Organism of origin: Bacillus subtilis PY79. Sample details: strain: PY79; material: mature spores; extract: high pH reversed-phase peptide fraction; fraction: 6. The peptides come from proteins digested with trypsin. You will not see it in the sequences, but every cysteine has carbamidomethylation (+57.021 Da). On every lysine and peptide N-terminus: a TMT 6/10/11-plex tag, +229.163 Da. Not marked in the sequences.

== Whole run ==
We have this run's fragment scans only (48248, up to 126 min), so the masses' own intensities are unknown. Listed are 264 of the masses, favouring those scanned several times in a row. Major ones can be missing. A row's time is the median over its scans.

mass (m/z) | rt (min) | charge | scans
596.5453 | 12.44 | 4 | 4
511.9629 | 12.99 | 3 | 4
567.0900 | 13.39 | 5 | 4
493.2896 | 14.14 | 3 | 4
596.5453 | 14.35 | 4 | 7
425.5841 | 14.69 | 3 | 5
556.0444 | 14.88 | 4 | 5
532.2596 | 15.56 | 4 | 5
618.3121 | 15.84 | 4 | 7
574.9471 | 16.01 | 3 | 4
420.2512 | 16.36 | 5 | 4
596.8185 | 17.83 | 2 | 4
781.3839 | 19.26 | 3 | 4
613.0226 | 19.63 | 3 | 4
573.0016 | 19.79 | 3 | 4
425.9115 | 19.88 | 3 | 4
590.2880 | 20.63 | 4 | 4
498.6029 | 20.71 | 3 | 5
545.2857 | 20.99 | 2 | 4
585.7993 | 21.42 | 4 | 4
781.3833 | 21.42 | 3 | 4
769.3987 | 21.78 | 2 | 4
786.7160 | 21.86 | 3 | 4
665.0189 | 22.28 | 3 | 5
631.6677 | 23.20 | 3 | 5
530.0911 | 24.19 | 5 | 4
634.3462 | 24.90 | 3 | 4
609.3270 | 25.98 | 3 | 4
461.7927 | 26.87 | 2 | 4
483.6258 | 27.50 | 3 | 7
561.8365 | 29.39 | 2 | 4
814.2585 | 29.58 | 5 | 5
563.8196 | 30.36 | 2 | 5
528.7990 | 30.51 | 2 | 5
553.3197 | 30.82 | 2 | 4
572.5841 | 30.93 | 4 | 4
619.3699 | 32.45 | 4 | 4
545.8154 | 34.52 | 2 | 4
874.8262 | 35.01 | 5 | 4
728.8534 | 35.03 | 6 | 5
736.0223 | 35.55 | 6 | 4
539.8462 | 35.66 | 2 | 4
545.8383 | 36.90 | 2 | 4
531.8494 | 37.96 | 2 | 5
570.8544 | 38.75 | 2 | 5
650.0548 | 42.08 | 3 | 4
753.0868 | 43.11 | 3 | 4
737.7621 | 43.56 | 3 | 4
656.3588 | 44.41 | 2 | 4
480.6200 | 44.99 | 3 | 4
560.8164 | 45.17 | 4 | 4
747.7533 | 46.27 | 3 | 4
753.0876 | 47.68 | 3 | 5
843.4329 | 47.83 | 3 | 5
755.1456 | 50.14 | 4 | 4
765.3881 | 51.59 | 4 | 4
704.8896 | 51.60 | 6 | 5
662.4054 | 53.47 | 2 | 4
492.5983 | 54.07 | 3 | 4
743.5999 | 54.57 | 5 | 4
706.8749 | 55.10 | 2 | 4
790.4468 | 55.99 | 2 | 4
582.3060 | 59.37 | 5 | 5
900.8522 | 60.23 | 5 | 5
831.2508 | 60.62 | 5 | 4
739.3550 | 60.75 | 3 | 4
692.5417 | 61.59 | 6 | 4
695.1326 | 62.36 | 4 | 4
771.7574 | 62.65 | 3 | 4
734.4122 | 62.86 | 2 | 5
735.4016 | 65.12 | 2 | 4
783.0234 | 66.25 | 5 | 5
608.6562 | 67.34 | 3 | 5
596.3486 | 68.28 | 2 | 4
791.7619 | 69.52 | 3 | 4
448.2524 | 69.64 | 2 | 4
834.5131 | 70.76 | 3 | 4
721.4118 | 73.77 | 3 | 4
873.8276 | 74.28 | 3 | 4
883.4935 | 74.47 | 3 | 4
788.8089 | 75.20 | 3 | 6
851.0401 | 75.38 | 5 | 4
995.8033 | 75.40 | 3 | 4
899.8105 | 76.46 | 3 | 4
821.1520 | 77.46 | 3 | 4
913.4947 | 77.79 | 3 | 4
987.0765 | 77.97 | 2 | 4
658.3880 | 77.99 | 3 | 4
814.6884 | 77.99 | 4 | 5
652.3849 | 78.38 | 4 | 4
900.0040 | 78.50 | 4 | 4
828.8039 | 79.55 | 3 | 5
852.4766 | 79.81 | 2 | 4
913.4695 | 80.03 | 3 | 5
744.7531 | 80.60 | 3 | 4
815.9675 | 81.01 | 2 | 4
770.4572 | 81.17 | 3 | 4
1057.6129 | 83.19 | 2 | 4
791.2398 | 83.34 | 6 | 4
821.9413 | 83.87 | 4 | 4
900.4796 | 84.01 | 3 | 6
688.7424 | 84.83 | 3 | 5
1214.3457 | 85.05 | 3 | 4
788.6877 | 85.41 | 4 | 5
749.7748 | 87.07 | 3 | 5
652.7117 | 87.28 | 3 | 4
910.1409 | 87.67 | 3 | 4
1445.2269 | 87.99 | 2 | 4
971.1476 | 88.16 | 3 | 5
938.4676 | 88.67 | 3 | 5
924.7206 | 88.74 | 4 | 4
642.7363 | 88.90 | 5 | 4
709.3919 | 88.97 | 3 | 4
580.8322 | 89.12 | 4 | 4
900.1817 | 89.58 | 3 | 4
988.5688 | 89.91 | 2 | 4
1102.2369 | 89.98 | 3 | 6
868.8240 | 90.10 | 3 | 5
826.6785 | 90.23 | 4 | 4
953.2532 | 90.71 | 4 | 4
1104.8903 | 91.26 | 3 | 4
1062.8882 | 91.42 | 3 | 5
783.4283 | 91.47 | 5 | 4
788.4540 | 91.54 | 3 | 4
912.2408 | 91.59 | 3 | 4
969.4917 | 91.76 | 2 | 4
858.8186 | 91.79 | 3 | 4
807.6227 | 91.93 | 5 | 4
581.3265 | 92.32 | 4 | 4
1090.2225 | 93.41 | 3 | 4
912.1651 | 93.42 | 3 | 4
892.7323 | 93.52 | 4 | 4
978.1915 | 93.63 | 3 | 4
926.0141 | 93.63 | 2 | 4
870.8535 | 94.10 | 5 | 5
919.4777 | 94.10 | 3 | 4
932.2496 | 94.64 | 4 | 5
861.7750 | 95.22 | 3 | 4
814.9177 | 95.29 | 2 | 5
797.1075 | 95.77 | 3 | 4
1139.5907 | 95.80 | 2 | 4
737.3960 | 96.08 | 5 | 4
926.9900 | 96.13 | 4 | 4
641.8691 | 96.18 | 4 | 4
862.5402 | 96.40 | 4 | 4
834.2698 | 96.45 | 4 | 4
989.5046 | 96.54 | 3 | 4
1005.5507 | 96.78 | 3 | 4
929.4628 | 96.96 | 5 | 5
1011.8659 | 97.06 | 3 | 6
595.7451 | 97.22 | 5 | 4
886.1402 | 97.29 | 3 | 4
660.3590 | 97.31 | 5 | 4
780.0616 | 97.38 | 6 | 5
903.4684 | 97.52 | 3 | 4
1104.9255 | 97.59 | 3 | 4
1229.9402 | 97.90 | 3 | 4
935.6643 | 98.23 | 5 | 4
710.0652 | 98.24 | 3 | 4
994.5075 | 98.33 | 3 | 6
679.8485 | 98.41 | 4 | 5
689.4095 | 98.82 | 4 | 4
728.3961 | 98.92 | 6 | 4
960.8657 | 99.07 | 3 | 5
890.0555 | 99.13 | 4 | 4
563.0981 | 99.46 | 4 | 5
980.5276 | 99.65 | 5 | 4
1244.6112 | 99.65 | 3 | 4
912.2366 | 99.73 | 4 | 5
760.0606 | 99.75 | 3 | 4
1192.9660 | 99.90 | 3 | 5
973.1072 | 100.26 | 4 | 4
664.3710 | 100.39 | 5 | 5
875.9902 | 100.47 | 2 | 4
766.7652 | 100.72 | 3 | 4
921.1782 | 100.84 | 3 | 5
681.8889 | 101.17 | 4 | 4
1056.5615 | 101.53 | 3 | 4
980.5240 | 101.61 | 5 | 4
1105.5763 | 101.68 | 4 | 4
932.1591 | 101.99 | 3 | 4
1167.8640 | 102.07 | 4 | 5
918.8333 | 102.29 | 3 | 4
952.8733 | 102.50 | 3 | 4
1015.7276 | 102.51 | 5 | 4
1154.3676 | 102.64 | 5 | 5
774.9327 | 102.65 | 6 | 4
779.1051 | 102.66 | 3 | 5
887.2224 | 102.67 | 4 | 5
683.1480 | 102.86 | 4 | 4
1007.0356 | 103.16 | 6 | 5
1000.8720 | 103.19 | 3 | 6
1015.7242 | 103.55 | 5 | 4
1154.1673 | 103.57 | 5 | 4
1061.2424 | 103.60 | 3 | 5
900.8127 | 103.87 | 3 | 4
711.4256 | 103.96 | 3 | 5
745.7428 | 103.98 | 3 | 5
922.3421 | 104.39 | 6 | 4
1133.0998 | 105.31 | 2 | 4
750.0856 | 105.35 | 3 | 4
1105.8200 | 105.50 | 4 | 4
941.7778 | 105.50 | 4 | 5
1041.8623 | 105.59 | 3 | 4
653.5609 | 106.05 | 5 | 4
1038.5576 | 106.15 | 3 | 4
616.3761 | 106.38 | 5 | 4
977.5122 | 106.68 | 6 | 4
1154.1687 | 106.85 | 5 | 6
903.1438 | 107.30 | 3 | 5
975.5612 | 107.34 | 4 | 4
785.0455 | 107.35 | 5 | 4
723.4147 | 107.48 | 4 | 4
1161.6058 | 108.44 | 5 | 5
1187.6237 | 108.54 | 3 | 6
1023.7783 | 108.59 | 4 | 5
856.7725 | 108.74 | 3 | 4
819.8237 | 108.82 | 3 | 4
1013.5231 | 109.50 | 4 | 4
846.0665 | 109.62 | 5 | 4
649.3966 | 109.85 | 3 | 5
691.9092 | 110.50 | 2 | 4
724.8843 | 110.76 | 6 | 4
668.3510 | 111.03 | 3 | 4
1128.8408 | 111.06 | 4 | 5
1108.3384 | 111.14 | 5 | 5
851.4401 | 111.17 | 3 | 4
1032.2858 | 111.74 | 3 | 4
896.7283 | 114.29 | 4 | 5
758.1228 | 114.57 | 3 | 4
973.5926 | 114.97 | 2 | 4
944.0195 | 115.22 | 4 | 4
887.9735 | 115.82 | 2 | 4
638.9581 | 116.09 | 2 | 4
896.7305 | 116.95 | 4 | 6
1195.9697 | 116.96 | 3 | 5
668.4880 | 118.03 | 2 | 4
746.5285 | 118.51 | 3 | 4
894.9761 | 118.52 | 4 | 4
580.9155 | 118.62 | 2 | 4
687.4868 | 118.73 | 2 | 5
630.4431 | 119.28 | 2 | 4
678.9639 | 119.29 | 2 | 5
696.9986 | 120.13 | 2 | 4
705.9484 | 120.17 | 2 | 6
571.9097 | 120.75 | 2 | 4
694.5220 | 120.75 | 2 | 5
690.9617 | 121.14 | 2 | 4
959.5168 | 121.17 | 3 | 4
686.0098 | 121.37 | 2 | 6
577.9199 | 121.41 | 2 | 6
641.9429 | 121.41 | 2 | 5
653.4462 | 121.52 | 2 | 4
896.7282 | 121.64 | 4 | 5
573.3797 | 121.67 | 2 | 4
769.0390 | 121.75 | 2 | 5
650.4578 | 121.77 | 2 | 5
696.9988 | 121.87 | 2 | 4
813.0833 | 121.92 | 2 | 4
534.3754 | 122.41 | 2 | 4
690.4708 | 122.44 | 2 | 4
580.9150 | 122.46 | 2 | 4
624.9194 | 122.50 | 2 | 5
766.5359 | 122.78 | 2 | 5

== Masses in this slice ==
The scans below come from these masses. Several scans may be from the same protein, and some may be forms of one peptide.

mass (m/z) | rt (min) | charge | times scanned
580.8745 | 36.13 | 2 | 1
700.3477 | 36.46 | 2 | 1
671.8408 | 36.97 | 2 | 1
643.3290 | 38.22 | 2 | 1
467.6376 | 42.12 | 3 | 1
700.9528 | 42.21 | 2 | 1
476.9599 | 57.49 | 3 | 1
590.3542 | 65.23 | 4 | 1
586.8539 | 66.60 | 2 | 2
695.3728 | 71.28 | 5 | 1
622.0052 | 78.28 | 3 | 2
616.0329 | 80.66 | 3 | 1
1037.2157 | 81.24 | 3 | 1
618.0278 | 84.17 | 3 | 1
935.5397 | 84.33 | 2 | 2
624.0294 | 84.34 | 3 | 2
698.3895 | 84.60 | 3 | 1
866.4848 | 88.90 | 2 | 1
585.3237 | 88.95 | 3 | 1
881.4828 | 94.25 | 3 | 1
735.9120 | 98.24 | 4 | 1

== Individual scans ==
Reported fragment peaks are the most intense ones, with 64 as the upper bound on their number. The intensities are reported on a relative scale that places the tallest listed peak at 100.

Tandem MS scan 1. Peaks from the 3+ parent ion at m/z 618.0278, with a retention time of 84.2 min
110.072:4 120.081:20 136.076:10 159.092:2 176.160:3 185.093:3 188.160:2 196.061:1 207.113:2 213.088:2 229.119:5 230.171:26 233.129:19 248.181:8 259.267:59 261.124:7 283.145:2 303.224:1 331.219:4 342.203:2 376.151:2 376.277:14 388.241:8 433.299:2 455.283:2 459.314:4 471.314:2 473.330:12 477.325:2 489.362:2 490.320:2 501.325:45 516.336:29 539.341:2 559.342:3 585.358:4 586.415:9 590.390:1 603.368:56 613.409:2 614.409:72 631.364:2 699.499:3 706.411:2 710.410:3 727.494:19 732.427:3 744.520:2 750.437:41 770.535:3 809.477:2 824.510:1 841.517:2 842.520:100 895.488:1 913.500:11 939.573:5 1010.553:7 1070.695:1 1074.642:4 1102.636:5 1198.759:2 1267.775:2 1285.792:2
Plausible peptides:
1. TGLLIDPYFSGT[Dehydrated]K (more likely than not, 80%)
2. TGLLIDPYFS[Dehydrated]GTK (less likely, 5%)
Protein: Glycerol kinase (glpK, P18157)
Peak labels, assuming the first:
- immonium F, 120.08
- immonium Y, 136.08
- internal DP-CO, 185.09
- internal DP, 213.09
- internal ID, 229.12
- tag ion, 230.17
- internal PY-CO, 233.13
- internal PY, 261.12
- a1, 303.22
- b1, 331.22
- internal LID, 342.20
- internal DPY, 376.15
- y1, 376.28
- b2, 388.24
- y2, 459.31
- a3, 473.33
- b3, 501.33
- y3, 516.34
- y4-H2O, 585.36
- a4, 586.42
- y4, 603.37
- b4, 614.41
- a5, 699.50
- b5, 727.49
- y5-H2O, 732.43
- y5, 750.44
- b6-H2O, 824.51
- b6, 842.52
- y6-H2O, 895.49
- y6, 913.50
- b7, 939.57
- y7, 1010.55
- a8, 1074.64
- b8, 1102.64

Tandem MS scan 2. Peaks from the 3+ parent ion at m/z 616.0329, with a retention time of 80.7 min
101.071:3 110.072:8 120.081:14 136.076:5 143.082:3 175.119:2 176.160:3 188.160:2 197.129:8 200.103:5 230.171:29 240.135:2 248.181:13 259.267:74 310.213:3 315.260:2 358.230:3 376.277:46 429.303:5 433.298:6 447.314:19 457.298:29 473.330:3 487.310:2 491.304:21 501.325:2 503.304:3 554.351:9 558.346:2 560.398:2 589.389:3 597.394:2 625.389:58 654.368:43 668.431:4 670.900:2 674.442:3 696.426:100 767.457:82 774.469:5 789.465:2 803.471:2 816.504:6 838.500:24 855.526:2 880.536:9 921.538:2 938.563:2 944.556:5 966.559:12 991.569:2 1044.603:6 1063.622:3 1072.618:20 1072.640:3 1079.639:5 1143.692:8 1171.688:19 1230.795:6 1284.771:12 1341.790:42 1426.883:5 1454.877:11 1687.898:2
Plausible peptides:
1. AGVPAAAAQLLYDK (almost certain, 99%)
Protein: UvrABC system protein C (uvrC, P14951)
Peak labels:
- immonium Q, 101.07
- immonium Y, 136.08
- internal AA, 143.08
- internal VP, 197.13
- internal AQ, 200.10
- tag ion, 230.17
- internal PAA, 240.14
- b2, 358.23
- y1, 376.28
- a3, 429.30
- b3, 457.30
- y2, 491.30
- b4, 554.35
- a5, 597.39
- b5, 625.39
- y3, 654.37
- a6, 668.43
- b6, 696.43
- b7, 767.46
- b8, 838.50
- y5, 880.54
- a9, 938.56
- b9, 966.56
- y6-NH3, 991.57
- b10, 1079.64

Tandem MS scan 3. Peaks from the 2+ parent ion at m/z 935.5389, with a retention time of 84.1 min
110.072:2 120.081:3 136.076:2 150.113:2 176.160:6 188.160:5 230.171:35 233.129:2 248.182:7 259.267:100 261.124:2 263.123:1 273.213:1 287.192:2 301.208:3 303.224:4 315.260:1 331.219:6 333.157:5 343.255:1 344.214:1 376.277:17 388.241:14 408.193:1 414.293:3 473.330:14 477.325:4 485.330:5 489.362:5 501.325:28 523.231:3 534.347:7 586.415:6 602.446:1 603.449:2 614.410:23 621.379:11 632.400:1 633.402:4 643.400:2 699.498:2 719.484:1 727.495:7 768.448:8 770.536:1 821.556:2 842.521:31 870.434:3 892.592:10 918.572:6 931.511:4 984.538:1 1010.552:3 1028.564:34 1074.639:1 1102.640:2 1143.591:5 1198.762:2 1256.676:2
Plausible peptides:
1. TGLLIDPYFSGTK (almost certain, 99%)
Protein: Glycerol kinase (glpK, P18157)
Peak labels:
- immonium F, 120.08
- immonium Y, 136.08
- tag ion, 230.17
- internal PY-CO, 233.13
- internal PY, 261.12
- a1, 303.22
- b1, 331.22
- y1, 376.28
- b2, 388.24
- internal PYF, 408.19
- a3, 473.33
- y2, 477.33
- b3, 501.33
- y3, 534.35
- a4, 586.42
- b4, 614.41
- y4, 621.38
- a5, 699.50
- b5, 727.50
- y5, 768.45
- b6, 842.52
- y6, 931.51
- y7-H2O, 1010.55
- y7, 1028.56
- a8, 1074.64
- b8, 1102.64
- y8, 1143.59
- y9, 1256.68

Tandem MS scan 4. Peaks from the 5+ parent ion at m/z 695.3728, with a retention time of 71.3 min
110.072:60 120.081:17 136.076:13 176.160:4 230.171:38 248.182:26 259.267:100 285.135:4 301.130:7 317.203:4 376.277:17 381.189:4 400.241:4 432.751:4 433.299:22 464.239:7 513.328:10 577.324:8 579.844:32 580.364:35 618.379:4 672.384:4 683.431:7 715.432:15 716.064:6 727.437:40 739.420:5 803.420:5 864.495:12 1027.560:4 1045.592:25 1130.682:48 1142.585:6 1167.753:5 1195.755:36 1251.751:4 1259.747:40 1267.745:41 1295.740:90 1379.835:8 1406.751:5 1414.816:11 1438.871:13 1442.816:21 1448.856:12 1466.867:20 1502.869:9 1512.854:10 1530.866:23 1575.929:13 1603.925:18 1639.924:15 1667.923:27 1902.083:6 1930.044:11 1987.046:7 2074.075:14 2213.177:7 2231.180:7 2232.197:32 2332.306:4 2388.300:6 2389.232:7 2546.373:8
Plausible peptides:
1. SM[Oxidation]LPEVKPSSHVYAETVDYHFFGK as its M+1 isotope (almost certain, 99%)
Protein: Glycerol kinase (glpK, P18157)
Peak labels:
- immonium H, 110.07
- immonium F, 120.08
- immonium Y, 136.08
- tag ion, 230.17
- b1, 317.20
- y1, 376.28
- b2-CH4SO, 400.24
- y5++, 432.75
- y2, 433.30
- b2, 464.24
- b3-CH4SO, 513.33
- b3, 577.32
- y3, 580.36
- internal PEVK, 683.43
- y4, 727.44
- b5-CH4SO, 739.42
- b5, 803.42
- y5, 864.50
- y6, 1027.56
- y7, 1142.59
- b7-CH4SO, 1195.76
- b7, 1259.75
- b9-CH4SO, 1379.84
- b10-CH4SO, 1466.87
- a10, 1502.87
- b10-H2O, 1512.85
- b10, 1530.87
- b11-CH4SO, 1603.93
- a11, 1639.92
- b11, 1667.92
- b13, 1930.04
- b16-H2O, 2213.18
- b16, 2231.18
- b16 13C, 2232.20

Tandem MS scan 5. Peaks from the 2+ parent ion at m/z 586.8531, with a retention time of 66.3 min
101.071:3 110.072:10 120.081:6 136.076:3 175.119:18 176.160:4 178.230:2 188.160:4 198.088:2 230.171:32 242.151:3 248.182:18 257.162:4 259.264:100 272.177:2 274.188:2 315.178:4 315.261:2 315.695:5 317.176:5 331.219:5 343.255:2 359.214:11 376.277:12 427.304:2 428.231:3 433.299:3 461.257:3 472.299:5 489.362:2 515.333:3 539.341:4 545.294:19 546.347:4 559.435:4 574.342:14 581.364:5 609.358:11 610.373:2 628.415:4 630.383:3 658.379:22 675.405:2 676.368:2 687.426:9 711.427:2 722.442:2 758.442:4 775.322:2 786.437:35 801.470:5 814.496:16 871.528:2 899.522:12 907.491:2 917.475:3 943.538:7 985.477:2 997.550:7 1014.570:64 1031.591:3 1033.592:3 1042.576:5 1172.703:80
Plausible peptides:
1. EWIQIVR (almost certain, 99%)
Protein: Sensor histidine kinase WalK (walK, Q45614)
Peak labels:
- immonium Q, 101.07
- y1, 175.12
- tag ion, 230.17
- y2-NH3, 257.16
- y2, 274.19
- a1, 331.22
- b1, 359.21
- internal WIQ, 428.23
- y4, 515.33
- b2, 545.29
- y5, 628.42
- a3, 630.38
- b3, 658.38
- a4, 758.44
- b4, 786.44
- y6, 814.50
- a5, 871.53
- b5, 899.52
- parent, 1172.70

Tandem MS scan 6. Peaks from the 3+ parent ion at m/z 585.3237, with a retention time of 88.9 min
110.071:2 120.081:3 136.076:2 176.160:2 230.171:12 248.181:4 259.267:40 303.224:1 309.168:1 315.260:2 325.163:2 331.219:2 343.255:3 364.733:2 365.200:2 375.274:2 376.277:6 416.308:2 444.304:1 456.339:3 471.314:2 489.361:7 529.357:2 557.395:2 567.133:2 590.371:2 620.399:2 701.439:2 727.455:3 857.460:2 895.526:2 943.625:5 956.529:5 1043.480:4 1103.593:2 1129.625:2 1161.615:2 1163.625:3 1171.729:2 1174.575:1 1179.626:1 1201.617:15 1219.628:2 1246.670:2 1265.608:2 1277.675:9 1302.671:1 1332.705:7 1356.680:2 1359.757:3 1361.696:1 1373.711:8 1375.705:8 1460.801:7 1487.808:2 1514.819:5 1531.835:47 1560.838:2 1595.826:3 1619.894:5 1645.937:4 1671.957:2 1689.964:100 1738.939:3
Plausible peptides:
1. TLM[Oxidation]FNIYDLK plus a sodium ion in place of a proton (+21.982 Da), site not determined (less likely, 35%)
Protein: Glycerol kinase (glpK, P18157), if the peptide is right
Peak labels:
- immonium F, 120.08
- immonium Y, 136.08
- tag ion, 230.17
- a1, 303.22
- b1, 331.22
- y1, 376.28
- a2, 416.31
- b2, 444.30
- y2, 489.36
- y7, 1163.63
- b8-CH4SO, 1201.62
- y8-CH4SO, 1246.67
- b8, 1265.61
- y9-CH4SO, 1359.76

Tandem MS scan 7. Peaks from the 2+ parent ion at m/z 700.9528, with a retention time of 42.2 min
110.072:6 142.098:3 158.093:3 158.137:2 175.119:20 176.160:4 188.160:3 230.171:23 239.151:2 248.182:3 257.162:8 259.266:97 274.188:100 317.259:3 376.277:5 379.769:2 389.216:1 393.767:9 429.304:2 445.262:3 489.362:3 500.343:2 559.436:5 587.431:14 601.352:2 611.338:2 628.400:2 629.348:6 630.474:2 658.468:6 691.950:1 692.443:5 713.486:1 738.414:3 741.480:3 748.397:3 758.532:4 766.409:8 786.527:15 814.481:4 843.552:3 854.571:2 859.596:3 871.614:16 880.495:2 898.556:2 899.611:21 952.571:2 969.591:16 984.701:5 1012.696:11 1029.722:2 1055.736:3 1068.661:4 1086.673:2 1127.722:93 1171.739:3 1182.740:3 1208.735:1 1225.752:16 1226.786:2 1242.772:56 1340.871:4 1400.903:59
Plausible peptides:
1. KAQLIDVR (almost certain, 99%)
Protein: Uncharacterized protein YqhL (yqhL, P54510)
Peak labels:
- y1-NH3, 158.09
- y1, 175.12
- tag ion, 230.17
- y2-NH3, 257.16
- y2, 274.19
- y3, 389.22
- a1, 559.44
- b1, 587.43
- a2, 630.47
- b2, 658.47
- parent-H2O++, 691.95
- parent-NH3++, 692.44
- a3, 758.53
- b3, 786.53
- y7, 814.48
- a4, 871.61
- b4, 899.61
- a5, 984.70
- b5, 1012.70
- b6, 1127.72
- b7, 1226.79
- parent, 1400.90

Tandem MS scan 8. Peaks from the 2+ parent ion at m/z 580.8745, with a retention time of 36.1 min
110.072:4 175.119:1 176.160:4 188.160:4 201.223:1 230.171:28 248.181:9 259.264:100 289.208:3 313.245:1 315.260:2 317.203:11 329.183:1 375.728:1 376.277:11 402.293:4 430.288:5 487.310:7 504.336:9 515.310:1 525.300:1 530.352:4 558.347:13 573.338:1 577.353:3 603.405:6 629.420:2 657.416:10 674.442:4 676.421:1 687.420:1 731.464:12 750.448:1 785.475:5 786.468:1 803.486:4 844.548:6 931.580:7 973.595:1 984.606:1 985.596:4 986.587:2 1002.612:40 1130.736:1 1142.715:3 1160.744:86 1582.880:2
Plausible peptides:
1. SIGAVQK (almost certain, 99%)
Protein: UvrABC system protein C (uvrC, P14951)
Peak labels:
- tag ion, 230.17
- a1, 289.21
- b1, 317.20
- y1, 376.28
- a2, 402.29
- b2, 430.29
- b3, 487.31
- y2, 504.34
- a4, 530.35
- b4, 558.35
- y3, 603.41
- a5, 629.42
- b5, 657.42
- y4, 674.44
- y5, 731.46
- b6, 785.48
- y6, 844.55
- parent, 1160.74

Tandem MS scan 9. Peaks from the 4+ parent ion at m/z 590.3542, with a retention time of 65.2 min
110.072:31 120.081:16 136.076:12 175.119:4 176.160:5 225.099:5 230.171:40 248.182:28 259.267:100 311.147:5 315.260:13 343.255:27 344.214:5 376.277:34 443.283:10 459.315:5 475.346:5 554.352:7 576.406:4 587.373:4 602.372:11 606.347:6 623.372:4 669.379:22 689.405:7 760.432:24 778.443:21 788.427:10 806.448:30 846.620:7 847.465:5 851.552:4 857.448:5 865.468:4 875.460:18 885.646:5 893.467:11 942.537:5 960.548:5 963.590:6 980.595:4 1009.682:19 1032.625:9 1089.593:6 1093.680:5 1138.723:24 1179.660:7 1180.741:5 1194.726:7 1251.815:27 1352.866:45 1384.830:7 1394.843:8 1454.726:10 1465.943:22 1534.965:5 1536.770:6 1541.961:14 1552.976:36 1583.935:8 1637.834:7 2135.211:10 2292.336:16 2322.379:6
Plausible peptides:
1. IPNN[Deamidated]HSLTLEYIKK (highly likely, 95%)
Protein: Putative L-amino-acid oxidase YobN (yobN, O34363)
Peak labels:
- immonium H, 110.07
- immonium Y, 136.08
- internal HS, 225.10
- tag ion, 230.17
- a1, 315.26
- b1, 343.26
- y1, 376.28
- b3, 554.35
- b4, 669.38
- b5-H2O, 788.43
- y3, 846.62
- b6-H2O, 875.46
- b6, 893.47
- y4, 1009.68
- b8-H2O, 1089.59
- y5, 1138.72
- y6, 1251.82
- y7, 1352.87
- y8, 1465.94
- y9-H2O, 1534.97
- y9, 1552.98

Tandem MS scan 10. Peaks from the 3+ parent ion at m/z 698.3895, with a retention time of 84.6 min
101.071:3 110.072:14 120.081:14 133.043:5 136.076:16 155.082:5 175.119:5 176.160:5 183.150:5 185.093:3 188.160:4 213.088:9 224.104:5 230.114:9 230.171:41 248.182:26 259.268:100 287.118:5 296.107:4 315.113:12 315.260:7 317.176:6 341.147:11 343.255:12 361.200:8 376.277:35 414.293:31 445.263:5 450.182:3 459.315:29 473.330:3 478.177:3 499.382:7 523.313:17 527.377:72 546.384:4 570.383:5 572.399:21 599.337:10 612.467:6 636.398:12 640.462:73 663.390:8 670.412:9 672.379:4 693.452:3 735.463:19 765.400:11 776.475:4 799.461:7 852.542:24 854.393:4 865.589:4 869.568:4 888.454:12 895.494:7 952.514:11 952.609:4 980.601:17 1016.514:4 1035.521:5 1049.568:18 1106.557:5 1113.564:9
Plausible peptides:
1. LALLPDQPGCYLM[Oxidation]K (almost certain, 99%)
Protein: UvrABC system protein C (uvrC, P14951)
Peak labels:
- immonium Q, 101.07
- immonium C(cam), 133.04
- immonium Y, 136.08
- tag ion, 230.17
- internal PGC, 315.11
- a1, 315.26
- internal PDQ, 341.15
- b1, 343.26
- y1, 376.28
- b2, 414.29
- y2-CH4SO, 459.32
- internal PGCY, 478.18
- a3, 499.38
- y2, 523.31
- b3, 527.38
- y3-CH4SO, 572.40
- a4, 612.47
- y3, 636.40
- b4, 640.46
- y4-CH4SO, 735.46
- y4, 799.46
- b6, 852.54
- y5-CH4SO, 895.49
- y6-CH4SO, 952.51
- a7, 952.61
- b7, 980.60
- y6, 1016.51
- y7-CH4SO, 1049.57
- y7, 1113.56

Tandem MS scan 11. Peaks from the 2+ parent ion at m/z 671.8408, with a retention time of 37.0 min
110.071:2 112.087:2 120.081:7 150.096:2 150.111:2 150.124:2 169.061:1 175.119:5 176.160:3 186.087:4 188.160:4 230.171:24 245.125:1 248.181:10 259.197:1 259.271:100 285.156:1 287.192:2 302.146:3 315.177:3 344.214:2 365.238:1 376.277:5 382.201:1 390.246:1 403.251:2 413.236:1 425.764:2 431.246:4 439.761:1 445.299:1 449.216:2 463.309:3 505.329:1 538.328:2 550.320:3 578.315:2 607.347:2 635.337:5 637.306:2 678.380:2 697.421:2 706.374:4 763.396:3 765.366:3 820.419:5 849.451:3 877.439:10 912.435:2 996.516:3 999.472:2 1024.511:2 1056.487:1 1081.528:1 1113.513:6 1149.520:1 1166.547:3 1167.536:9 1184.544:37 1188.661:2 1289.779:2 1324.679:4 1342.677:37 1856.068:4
Plausible peptides:
1. GGSFGAGGGFGSR (almost certain, 99%)
Protein: Keratin, type II cytoskeletal 1 (KRT1, P04264, Homo sapiens) (or a close relative), a common contaminant
Peak labels:
- immonium R-NH3, 112.09
- immonium F, 120.08
- y1, 175.12
- tag ion, 230.17
- y2-NH3, 245.13
- a1, 259.20
- b1, 287.19
- y3-NH3, 302.15
- b2, 344.21
- a3, 403.25
- b3-H2O, 413.24
- b3, 431.25
- y4-NH3, 449.22
- a4, 550.32
- b4, 578.32
- b5, 635.34
- y7, 637.31
- a6, 678.38
- b6, 706.37
- b7, 763.40
- y9, 765.37
- b8, 820.42
- b9, 877.44
- y10, 912.44
- a10, 996.52
- y11, 999.47
- b10, 1024.51
- y12, 1056.49
- b11, 1081.53
- parent, 1342.68

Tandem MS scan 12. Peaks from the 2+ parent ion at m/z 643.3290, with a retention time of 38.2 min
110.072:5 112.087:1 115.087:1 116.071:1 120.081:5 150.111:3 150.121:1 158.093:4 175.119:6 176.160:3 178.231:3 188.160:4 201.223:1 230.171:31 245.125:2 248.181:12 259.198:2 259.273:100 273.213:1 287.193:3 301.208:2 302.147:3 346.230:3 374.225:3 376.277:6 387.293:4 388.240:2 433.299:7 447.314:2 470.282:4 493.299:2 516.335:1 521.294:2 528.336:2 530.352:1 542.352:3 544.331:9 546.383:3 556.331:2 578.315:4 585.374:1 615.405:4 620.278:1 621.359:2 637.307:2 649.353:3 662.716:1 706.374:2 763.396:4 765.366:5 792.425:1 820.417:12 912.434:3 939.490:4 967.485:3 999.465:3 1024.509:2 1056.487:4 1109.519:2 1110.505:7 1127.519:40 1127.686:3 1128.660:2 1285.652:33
Relative to scan 11, this peptide measures about 57.02 Da lighter. Recurring here: that scan's b1, y1, y7, y9, y10 and y11. Moved by the same mass: scan 11's b3 to 374.23 (b2 here), b4 to 521.29 (b3 here), b5 to 578.32 (b4 here), b6 to 649.35 (b5 here), b7 to 706.37 (b6 here).
Plausible peptides:
1. GSFGAGGGFGSR (almost certain, 99%)
Protein: Keratin, type II cytoskeletal 1 (KRT1, P04264, Homo sapiens) (or a close relative), a common contaminant
Peak labels:
- immonium R-NH3, 112.09
- immonium F, 120.08
- y1-NH3, 158.09
- y1, 175.12
- tag ion, 230.17
- y2-NH3, 245.13
- a1, 259.20
- b1, 287.19
- y3-NH3, 302.15
- a2, 346.23
- b2, 374.23
- a3, 493.30
- b3, 521.29
- b4, 578.32
- y7-NH3, 620.28
- a5, 621.36
- y7, 637.31
- b5, 649.35
- b6, 706.37
- b7, 763.40
- y9, 765.37
- a8, 792.43
- b8, 820.42
- y10, 912.43
- a9, 939.49
- b9, 967.49
- y11, 999.47
- b10, 1024.51
- parent, 1285.65

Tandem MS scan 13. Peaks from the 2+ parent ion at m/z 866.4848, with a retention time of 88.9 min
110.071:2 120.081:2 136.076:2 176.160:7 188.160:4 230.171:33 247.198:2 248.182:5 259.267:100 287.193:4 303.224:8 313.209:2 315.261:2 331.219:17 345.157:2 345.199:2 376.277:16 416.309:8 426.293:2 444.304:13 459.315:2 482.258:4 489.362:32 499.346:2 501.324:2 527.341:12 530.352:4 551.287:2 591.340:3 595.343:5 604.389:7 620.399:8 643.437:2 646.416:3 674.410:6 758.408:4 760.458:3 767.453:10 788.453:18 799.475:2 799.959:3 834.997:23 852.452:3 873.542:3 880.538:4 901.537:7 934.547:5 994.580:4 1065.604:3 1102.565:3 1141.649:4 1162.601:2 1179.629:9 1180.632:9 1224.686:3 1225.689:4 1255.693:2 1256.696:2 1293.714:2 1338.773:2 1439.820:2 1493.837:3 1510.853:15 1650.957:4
Plausible peptides:
1. TLM[Oxidation]FNIYDLK (highly likely, 90%)
Protein: Glycerol kinase (glpK, P18157)
Peak labels:
- immonium F, 120.08
- immonium Y, 136.08
- tag ion, 230.17
- a1, 303.22
- b1, 331.22
- y1, 376.28
- a2, 416.31
- b2-H2O, 426.29
- b2, 444.30
- y2, 489.36
- b3-CH4SO, 527.34
- b3, 591.34
- y3, 604.39
- b4-CH4SO, 674.41
- y4, 767.45
- b5-CH4SO, 788.45
- b5, 852.45
- y5, 880.54
- b6-CH4SO, 901.54
- y6, 994.58
- y7, 1141.65
- b8-CH4SO, 1179.63
- b8-CH4SO 13C, 1180.63
- y8-CH4SO, 1224.69
- y8-CH4SO 13C, 1225.69

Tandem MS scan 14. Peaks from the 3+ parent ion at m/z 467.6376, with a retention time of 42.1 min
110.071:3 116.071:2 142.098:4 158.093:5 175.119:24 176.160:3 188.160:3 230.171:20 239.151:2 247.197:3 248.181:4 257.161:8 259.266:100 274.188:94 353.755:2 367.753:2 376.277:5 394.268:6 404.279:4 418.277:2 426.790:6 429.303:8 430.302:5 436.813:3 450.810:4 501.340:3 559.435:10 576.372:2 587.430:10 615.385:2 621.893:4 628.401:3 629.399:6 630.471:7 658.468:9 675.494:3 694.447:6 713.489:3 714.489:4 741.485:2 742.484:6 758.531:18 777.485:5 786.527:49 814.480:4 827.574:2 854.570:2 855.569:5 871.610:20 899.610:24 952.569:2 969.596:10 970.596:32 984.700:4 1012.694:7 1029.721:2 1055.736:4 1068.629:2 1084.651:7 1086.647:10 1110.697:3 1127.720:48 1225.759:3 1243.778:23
Same neutral mass as scan 7, at another charge and at about the same time. The peaks in common include scan 7's b2, b3, b4, b5, b6, y1, y2 and y7.
Plausible peptides:
1. KAQLIDVR (almost certain, 99%)
Protein: Uncharacterized protein YqhL (yqhL, P54510)
Peak labels:
- y1-NH3, 158.09
- y1, 175.12
- tag ion, 230.17
- y2-NH3, 257.16
- y2, 274.19
- a1, 559.44
- b1, 587.43
- y5, 615.39
- a2, 630.47
- b2, 658.47
- a3, 758.53
- b3, 786.53
- y7, 814.48
- a4, 871.61
- b4, 899.61
- a5, 984.70
- b5, 1012.69
- b6-NH3, 1110.70
- b6, 1127.72

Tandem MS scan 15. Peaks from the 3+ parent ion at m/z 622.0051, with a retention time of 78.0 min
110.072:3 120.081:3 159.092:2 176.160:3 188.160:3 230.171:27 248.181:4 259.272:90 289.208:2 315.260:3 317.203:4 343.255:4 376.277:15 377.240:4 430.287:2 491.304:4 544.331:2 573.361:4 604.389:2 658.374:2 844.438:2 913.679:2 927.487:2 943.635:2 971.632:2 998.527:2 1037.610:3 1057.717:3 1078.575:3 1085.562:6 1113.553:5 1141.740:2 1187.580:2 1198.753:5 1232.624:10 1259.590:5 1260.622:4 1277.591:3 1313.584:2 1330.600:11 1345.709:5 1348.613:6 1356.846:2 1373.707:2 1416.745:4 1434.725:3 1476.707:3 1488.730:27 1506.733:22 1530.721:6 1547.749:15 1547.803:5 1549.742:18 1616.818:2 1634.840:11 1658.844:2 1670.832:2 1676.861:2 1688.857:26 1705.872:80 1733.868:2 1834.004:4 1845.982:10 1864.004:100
Plausible peptides: unidentified

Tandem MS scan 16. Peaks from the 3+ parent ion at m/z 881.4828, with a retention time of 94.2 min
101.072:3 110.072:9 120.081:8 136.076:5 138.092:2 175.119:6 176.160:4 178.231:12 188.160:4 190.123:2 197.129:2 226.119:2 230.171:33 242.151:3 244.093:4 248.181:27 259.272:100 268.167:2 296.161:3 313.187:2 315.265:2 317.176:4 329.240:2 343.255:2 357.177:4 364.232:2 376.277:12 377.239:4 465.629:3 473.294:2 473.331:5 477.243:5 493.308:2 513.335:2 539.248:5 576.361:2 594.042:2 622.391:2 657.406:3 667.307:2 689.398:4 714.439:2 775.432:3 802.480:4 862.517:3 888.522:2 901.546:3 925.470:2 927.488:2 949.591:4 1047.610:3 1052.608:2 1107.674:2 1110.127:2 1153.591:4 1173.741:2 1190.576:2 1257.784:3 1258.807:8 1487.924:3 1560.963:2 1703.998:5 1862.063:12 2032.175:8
Plausible peptides: no confident match

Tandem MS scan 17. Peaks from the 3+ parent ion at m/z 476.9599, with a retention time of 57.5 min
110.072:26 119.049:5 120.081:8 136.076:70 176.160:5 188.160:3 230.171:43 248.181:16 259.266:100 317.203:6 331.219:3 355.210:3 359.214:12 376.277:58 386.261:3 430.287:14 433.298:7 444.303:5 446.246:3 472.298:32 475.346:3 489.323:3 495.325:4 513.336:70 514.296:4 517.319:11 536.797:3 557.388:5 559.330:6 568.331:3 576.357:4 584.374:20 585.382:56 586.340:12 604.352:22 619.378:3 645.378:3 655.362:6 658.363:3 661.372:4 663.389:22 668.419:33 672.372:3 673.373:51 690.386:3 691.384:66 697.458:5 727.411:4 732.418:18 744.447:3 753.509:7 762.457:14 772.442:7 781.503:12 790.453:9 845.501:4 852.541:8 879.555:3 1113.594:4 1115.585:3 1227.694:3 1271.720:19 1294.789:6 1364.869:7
Plausible peptides:
1. ELLM[Oxidation]LAHK (almost certain, 99%)
Protein: UvrABC system protein C (uvrC, P14951)
Peak labels:
- immonium H, 110.07
- tag ion, 230.17
- a1, 331.22
- b1, 359.21
- y1, 376.28
- a2, 444.30
- b2, 472.30
- y2-H2O, 495.33
- y2, 513.34
- a3, 557.39
- y3, 584.37
- b3, 585.38
- b4-CH4SO, 668.42
- y4, 697.46
- b4, 732.42
- b5-CH4SO, 781.50
- b5, 845.50
- b6-CH4SO, 852.54

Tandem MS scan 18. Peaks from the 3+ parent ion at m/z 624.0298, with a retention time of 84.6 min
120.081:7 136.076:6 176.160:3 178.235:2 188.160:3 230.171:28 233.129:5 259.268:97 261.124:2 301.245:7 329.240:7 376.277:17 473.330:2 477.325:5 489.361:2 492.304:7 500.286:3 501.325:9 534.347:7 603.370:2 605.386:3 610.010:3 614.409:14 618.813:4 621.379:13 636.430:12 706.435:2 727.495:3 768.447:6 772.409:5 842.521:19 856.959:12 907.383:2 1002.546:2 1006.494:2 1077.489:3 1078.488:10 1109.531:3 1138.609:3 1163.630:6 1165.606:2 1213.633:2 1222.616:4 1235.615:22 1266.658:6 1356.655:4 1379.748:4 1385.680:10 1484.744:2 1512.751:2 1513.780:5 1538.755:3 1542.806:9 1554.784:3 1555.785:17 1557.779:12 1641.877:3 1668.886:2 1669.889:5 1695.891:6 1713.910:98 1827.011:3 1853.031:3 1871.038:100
The same neutral mass as scan 3, at another charge. Shared peaks include that scan's b4, b5, b6, y1, y2, y3, y4 and y5.
Plausible peptides:
1. TGLLIDPYFSGTK (almost certain, 99%)
Protein: Glycerol kinase (glpK, P18157)
Peak labels:
- immonium F, 120.08
- immonium Y, 136.08
- tag ion, 230.17
- y1, 376.28
- a3, 473.33
- y2, 477.33
- b3, 501.33
- y3, 534.35
- y4-H2O, 603.37
- b4, 614.41
- y4, 621.38
- b5, 727.50
- y5, 768.45
- b6, 842.52

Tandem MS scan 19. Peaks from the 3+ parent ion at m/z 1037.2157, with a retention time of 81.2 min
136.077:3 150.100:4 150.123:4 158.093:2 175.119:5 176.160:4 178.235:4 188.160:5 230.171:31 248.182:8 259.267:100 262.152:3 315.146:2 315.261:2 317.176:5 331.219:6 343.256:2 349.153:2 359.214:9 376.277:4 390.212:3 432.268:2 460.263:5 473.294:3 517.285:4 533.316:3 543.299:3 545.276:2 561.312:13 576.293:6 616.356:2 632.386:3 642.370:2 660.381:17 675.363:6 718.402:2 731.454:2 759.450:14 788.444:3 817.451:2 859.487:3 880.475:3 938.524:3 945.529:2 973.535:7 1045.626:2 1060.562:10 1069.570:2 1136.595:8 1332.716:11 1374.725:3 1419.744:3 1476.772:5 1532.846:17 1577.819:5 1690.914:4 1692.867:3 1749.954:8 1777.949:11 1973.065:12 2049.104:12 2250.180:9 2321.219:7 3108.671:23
Plausible peptides:
1. ETTVVWDKDTGSPVYNAIVWQSR (almost certain, 99%)
Protein: Glycerol kinase (glpK, P18157)
Peak labels:
- immonium Y, 136.08
- y1-NH3, 158.09
- y1, 175.12
- tag ion, 230.17
- y2, 262.15
- internal WQ, 315.15
- a1, 331.22
- internal YNA, 349.15
- b1, 359.21
- y3, 390.21
- a2, 432.27
- b2, 460.26
- internal DK, 473.29
- a3, 533.32
- b3-H2O, 543.30
- internal PVYNA, 545.28
- b3, 561.31
- y4, 576.29
- a4, 632.39
- b4-H2O, 642.37
- b4, 660.38
- y5, 675.36
- a5, 731.45
- b5, 759.45
- y6, 788.44
- b10++, 817.45
- y7, 859.49
- b12-H2O++, 880.48
- b6, 945.53
- y8, 973.54
- b7, 1060.56
- y9, 1136.60
- y11, 1332.72
- y12, 1419.74
- y13, 1476.77
- b9, 1532.85
- y14, 1577.82
- b11, 1690.91
- a12, 1749.95
- b12, 1777.95

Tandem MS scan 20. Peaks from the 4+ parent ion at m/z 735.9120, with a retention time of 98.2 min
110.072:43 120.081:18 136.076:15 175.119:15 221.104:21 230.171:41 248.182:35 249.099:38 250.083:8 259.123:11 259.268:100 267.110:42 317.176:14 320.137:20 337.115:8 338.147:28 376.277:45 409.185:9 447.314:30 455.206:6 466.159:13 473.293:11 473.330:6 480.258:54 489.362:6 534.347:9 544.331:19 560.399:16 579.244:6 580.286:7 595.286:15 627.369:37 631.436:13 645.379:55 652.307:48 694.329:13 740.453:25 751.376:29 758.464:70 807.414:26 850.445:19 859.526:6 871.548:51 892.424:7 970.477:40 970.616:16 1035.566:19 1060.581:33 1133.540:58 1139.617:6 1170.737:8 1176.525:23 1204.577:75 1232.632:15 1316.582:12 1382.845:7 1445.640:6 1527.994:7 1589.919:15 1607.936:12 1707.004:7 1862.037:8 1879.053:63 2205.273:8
Plausible peptides: no confident match

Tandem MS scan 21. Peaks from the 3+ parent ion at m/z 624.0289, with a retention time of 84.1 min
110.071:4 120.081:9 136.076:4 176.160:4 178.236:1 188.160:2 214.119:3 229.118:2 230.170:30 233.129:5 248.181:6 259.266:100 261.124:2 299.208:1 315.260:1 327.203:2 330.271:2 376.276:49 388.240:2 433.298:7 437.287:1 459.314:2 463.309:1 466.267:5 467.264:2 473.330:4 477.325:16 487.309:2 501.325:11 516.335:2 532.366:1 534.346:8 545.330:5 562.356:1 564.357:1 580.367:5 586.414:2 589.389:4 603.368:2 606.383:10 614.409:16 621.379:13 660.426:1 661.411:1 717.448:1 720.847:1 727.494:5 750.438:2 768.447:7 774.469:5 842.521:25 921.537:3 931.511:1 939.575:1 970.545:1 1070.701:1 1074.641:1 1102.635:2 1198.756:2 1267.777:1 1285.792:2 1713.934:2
The same neutral mass as scan 3, at another charge and at about the same time. Shared peaks include scan 3's b6, b8, y1, y2, y3, y4, y5 and y6.
Plausible peptides:
1. TGLLIDPYFSGTK (almost certain, 99%)
Protein: Glycerol kinase (glpK, P18157)
Peak labels:
- immonium F, 120.08
- immonium Y, 136.08
- internal ID, 229.12
- tag ion, 230.17
- internal PY-CO, 233.13
- internal PY, 261.12
- y1, 376.28
- b2, 388.24
- y2-H2O, 459.31
- a3, 473.33
- y2, 477.33
- b3, 501.33
- y3-H2O, 516.34
- y3, 534.35
- a4, 586.41
- y4-H2O, 603.37
- b4, 614.41
- y4, 621.38
- b5, 727.49
- y5-H2O, 750.44
- y5, 768.45
- b6, 842.52
- y6, 931.51
- b7, 939.58
- a8, 1074.64
- b8, 1102.64

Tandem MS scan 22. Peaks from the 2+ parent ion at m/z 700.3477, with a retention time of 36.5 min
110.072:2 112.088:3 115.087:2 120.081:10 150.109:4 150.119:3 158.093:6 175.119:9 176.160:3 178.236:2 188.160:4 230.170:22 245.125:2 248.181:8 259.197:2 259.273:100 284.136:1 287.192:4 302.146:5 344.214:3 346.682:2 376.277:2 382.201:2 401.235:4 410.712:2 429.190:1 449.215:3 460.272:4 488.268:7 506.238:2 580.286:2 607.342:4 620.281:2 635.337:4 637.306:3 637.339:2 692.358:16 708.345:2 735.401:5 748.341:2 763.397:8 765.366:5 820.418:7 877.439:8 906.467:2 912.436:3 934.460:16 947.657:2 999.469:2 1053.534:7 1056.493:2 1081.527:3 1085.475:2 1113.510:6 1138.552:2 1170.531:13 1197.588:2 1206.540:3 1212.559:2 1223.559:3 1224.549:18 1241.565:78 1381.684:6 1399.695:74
Compared with scan 11, this peptide measures about 57.01 Da heavier. Recurring here: scan 11's b1, b2, y1, y7, y9, y10, y11 and y12. Moved by the same mass: scan 11's b3 to 488.27 (b4 here), b4 to 635.34 (b5 here), b5 to 692.36 (b6 here), b6 to 763.40 (b7 here), b7 to 820.42 (b8 here).
Plausible peptides:
1. GGGSFGAGGGFGSR (almost certain, 99%)
Protein: Keratin, type II cytoskeletal 1 (KRT1, P04264, Homo sapiens) (or a close relative), a common contaminant
Peak labels:
- immonium R-NH3, 112.09
- immonium F, 120.08
- y1-NH3, 158.09
- y1, 175.12
- tag ion, 230.17
- y2-NH3, 245.13
- a1, 259.20
- b1, 287.19
- y3-NH3, 302.15
- b2, 344.21
- b3, 401.24
- y4-NH3, 449.22
- a4, 460.27
- b4, 488.27
- y5-NH3, 506.24
- y6, 580.29
- a5, 607.34
- y7-NH3, 620.28
- b5, 635.34
- y7, 637.31
- b6, 692.36
- y8, 708.35
- a7, 735.40
- y9-NH3, 748.34
- b7, 763.40
- y9, 765.37
- b8, 820.42
- b9, 877.44
- a10, 906.47
- y10, 912.44
- b10, 934.46
- y11, 999.47
- a11, 1053.53
- y12, 1056.49
- b11, 1081.53
- y13, 1113.51
- b12, 1138.55
- parent, 1399.70

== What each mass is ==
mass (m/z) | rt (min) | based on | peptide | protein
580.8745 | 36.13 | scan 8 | SIGAVQK | uvrC
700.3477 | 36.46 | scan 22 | GGGSFGAGGGFGSR | KRT1 of Homo sapiens (or a close relative), a contaminant
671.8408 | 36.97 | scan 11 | GGSFGAGGGFGSR | KRT1 of Homo sapiens (or a close relative), a contaminant
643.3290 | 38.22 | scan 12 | GSFGAGGGFGSR | KRT1 of Homo sapiens (or a close relative), a contaminant
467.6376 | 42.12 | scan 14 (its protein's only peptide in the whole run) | KAQLIDVR | yqhL (rests on one peptide)
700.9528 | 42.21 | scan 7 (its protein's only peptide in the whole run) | KAQLIDVR | yqhL (rests on one peptide)
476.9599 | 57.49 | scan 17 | ELLM[Oxidation]LAHK | uvrC
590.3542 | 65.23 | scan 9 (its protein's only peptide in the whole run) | IPNN[Deamidated]HSLTLEYIKK | yobN (rests on one peptide)
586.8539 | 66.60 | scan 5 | EWIQIVR | walK
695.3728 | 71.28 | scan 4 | SM[Oxidation]LPEVKPSSHVYAETVDYHFFGK as its M+1 isotope | glpK
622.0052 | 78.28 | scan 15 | unlabelled | -
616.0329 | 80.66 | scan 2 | AGVPAAAAQLLYDK | uvrC
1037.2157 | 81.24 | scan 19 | ETTVVWDKDTGSPVYNAIVWQSR | glpK
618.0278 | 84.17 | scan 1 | TGLLIDPYFSGT[Dehydrated]K (site uncertain) | glpK
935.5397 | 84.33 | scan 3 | TGLLIDPYFSGTK | glpK
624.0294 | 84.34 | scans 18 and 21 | TGLLIDPYFSGTK | glpK
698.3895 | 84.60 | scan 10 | LALLPDQPGCYLM[Oxidation]K | uvrC
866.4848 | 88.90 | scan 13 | TLM[Oxidation]FNIYDLK | glpK
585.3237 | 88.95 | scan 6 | TLM[Oxidation]FNIYDLK plus a sodium ion in place of a proton (+21.982 Da), site not determined (only a guess) | glpK, if the peptide is right
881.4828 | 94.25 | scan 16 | unlabelled | -
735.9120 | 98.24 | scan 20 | unlabelled | -

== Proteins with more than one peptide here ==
- Scans 1, 3, 4, 13, 18, 19 and 21: 4 peptides of Glycerol kinase (glpK, P18157). These scans cover residues 83-105, 127-139, 188-197 and 211-234 of its 496 residues. Scan 6 may belong here too.
- Scans 2, 8, 10 and 17: 4 peptides of UvrABC system protein C (uvrC, P14951). These scans cover residues 9-22, 335-342, 362-368 and 574-587 of its 590 residues.
- Scans 11, 12 and 22: 3 peptides of Keratin, type II cytoskeletal 1 (KRT1, P04264, Homo sapiens), a common contaminant. These scans cover residues 52-65 of its 644 residues.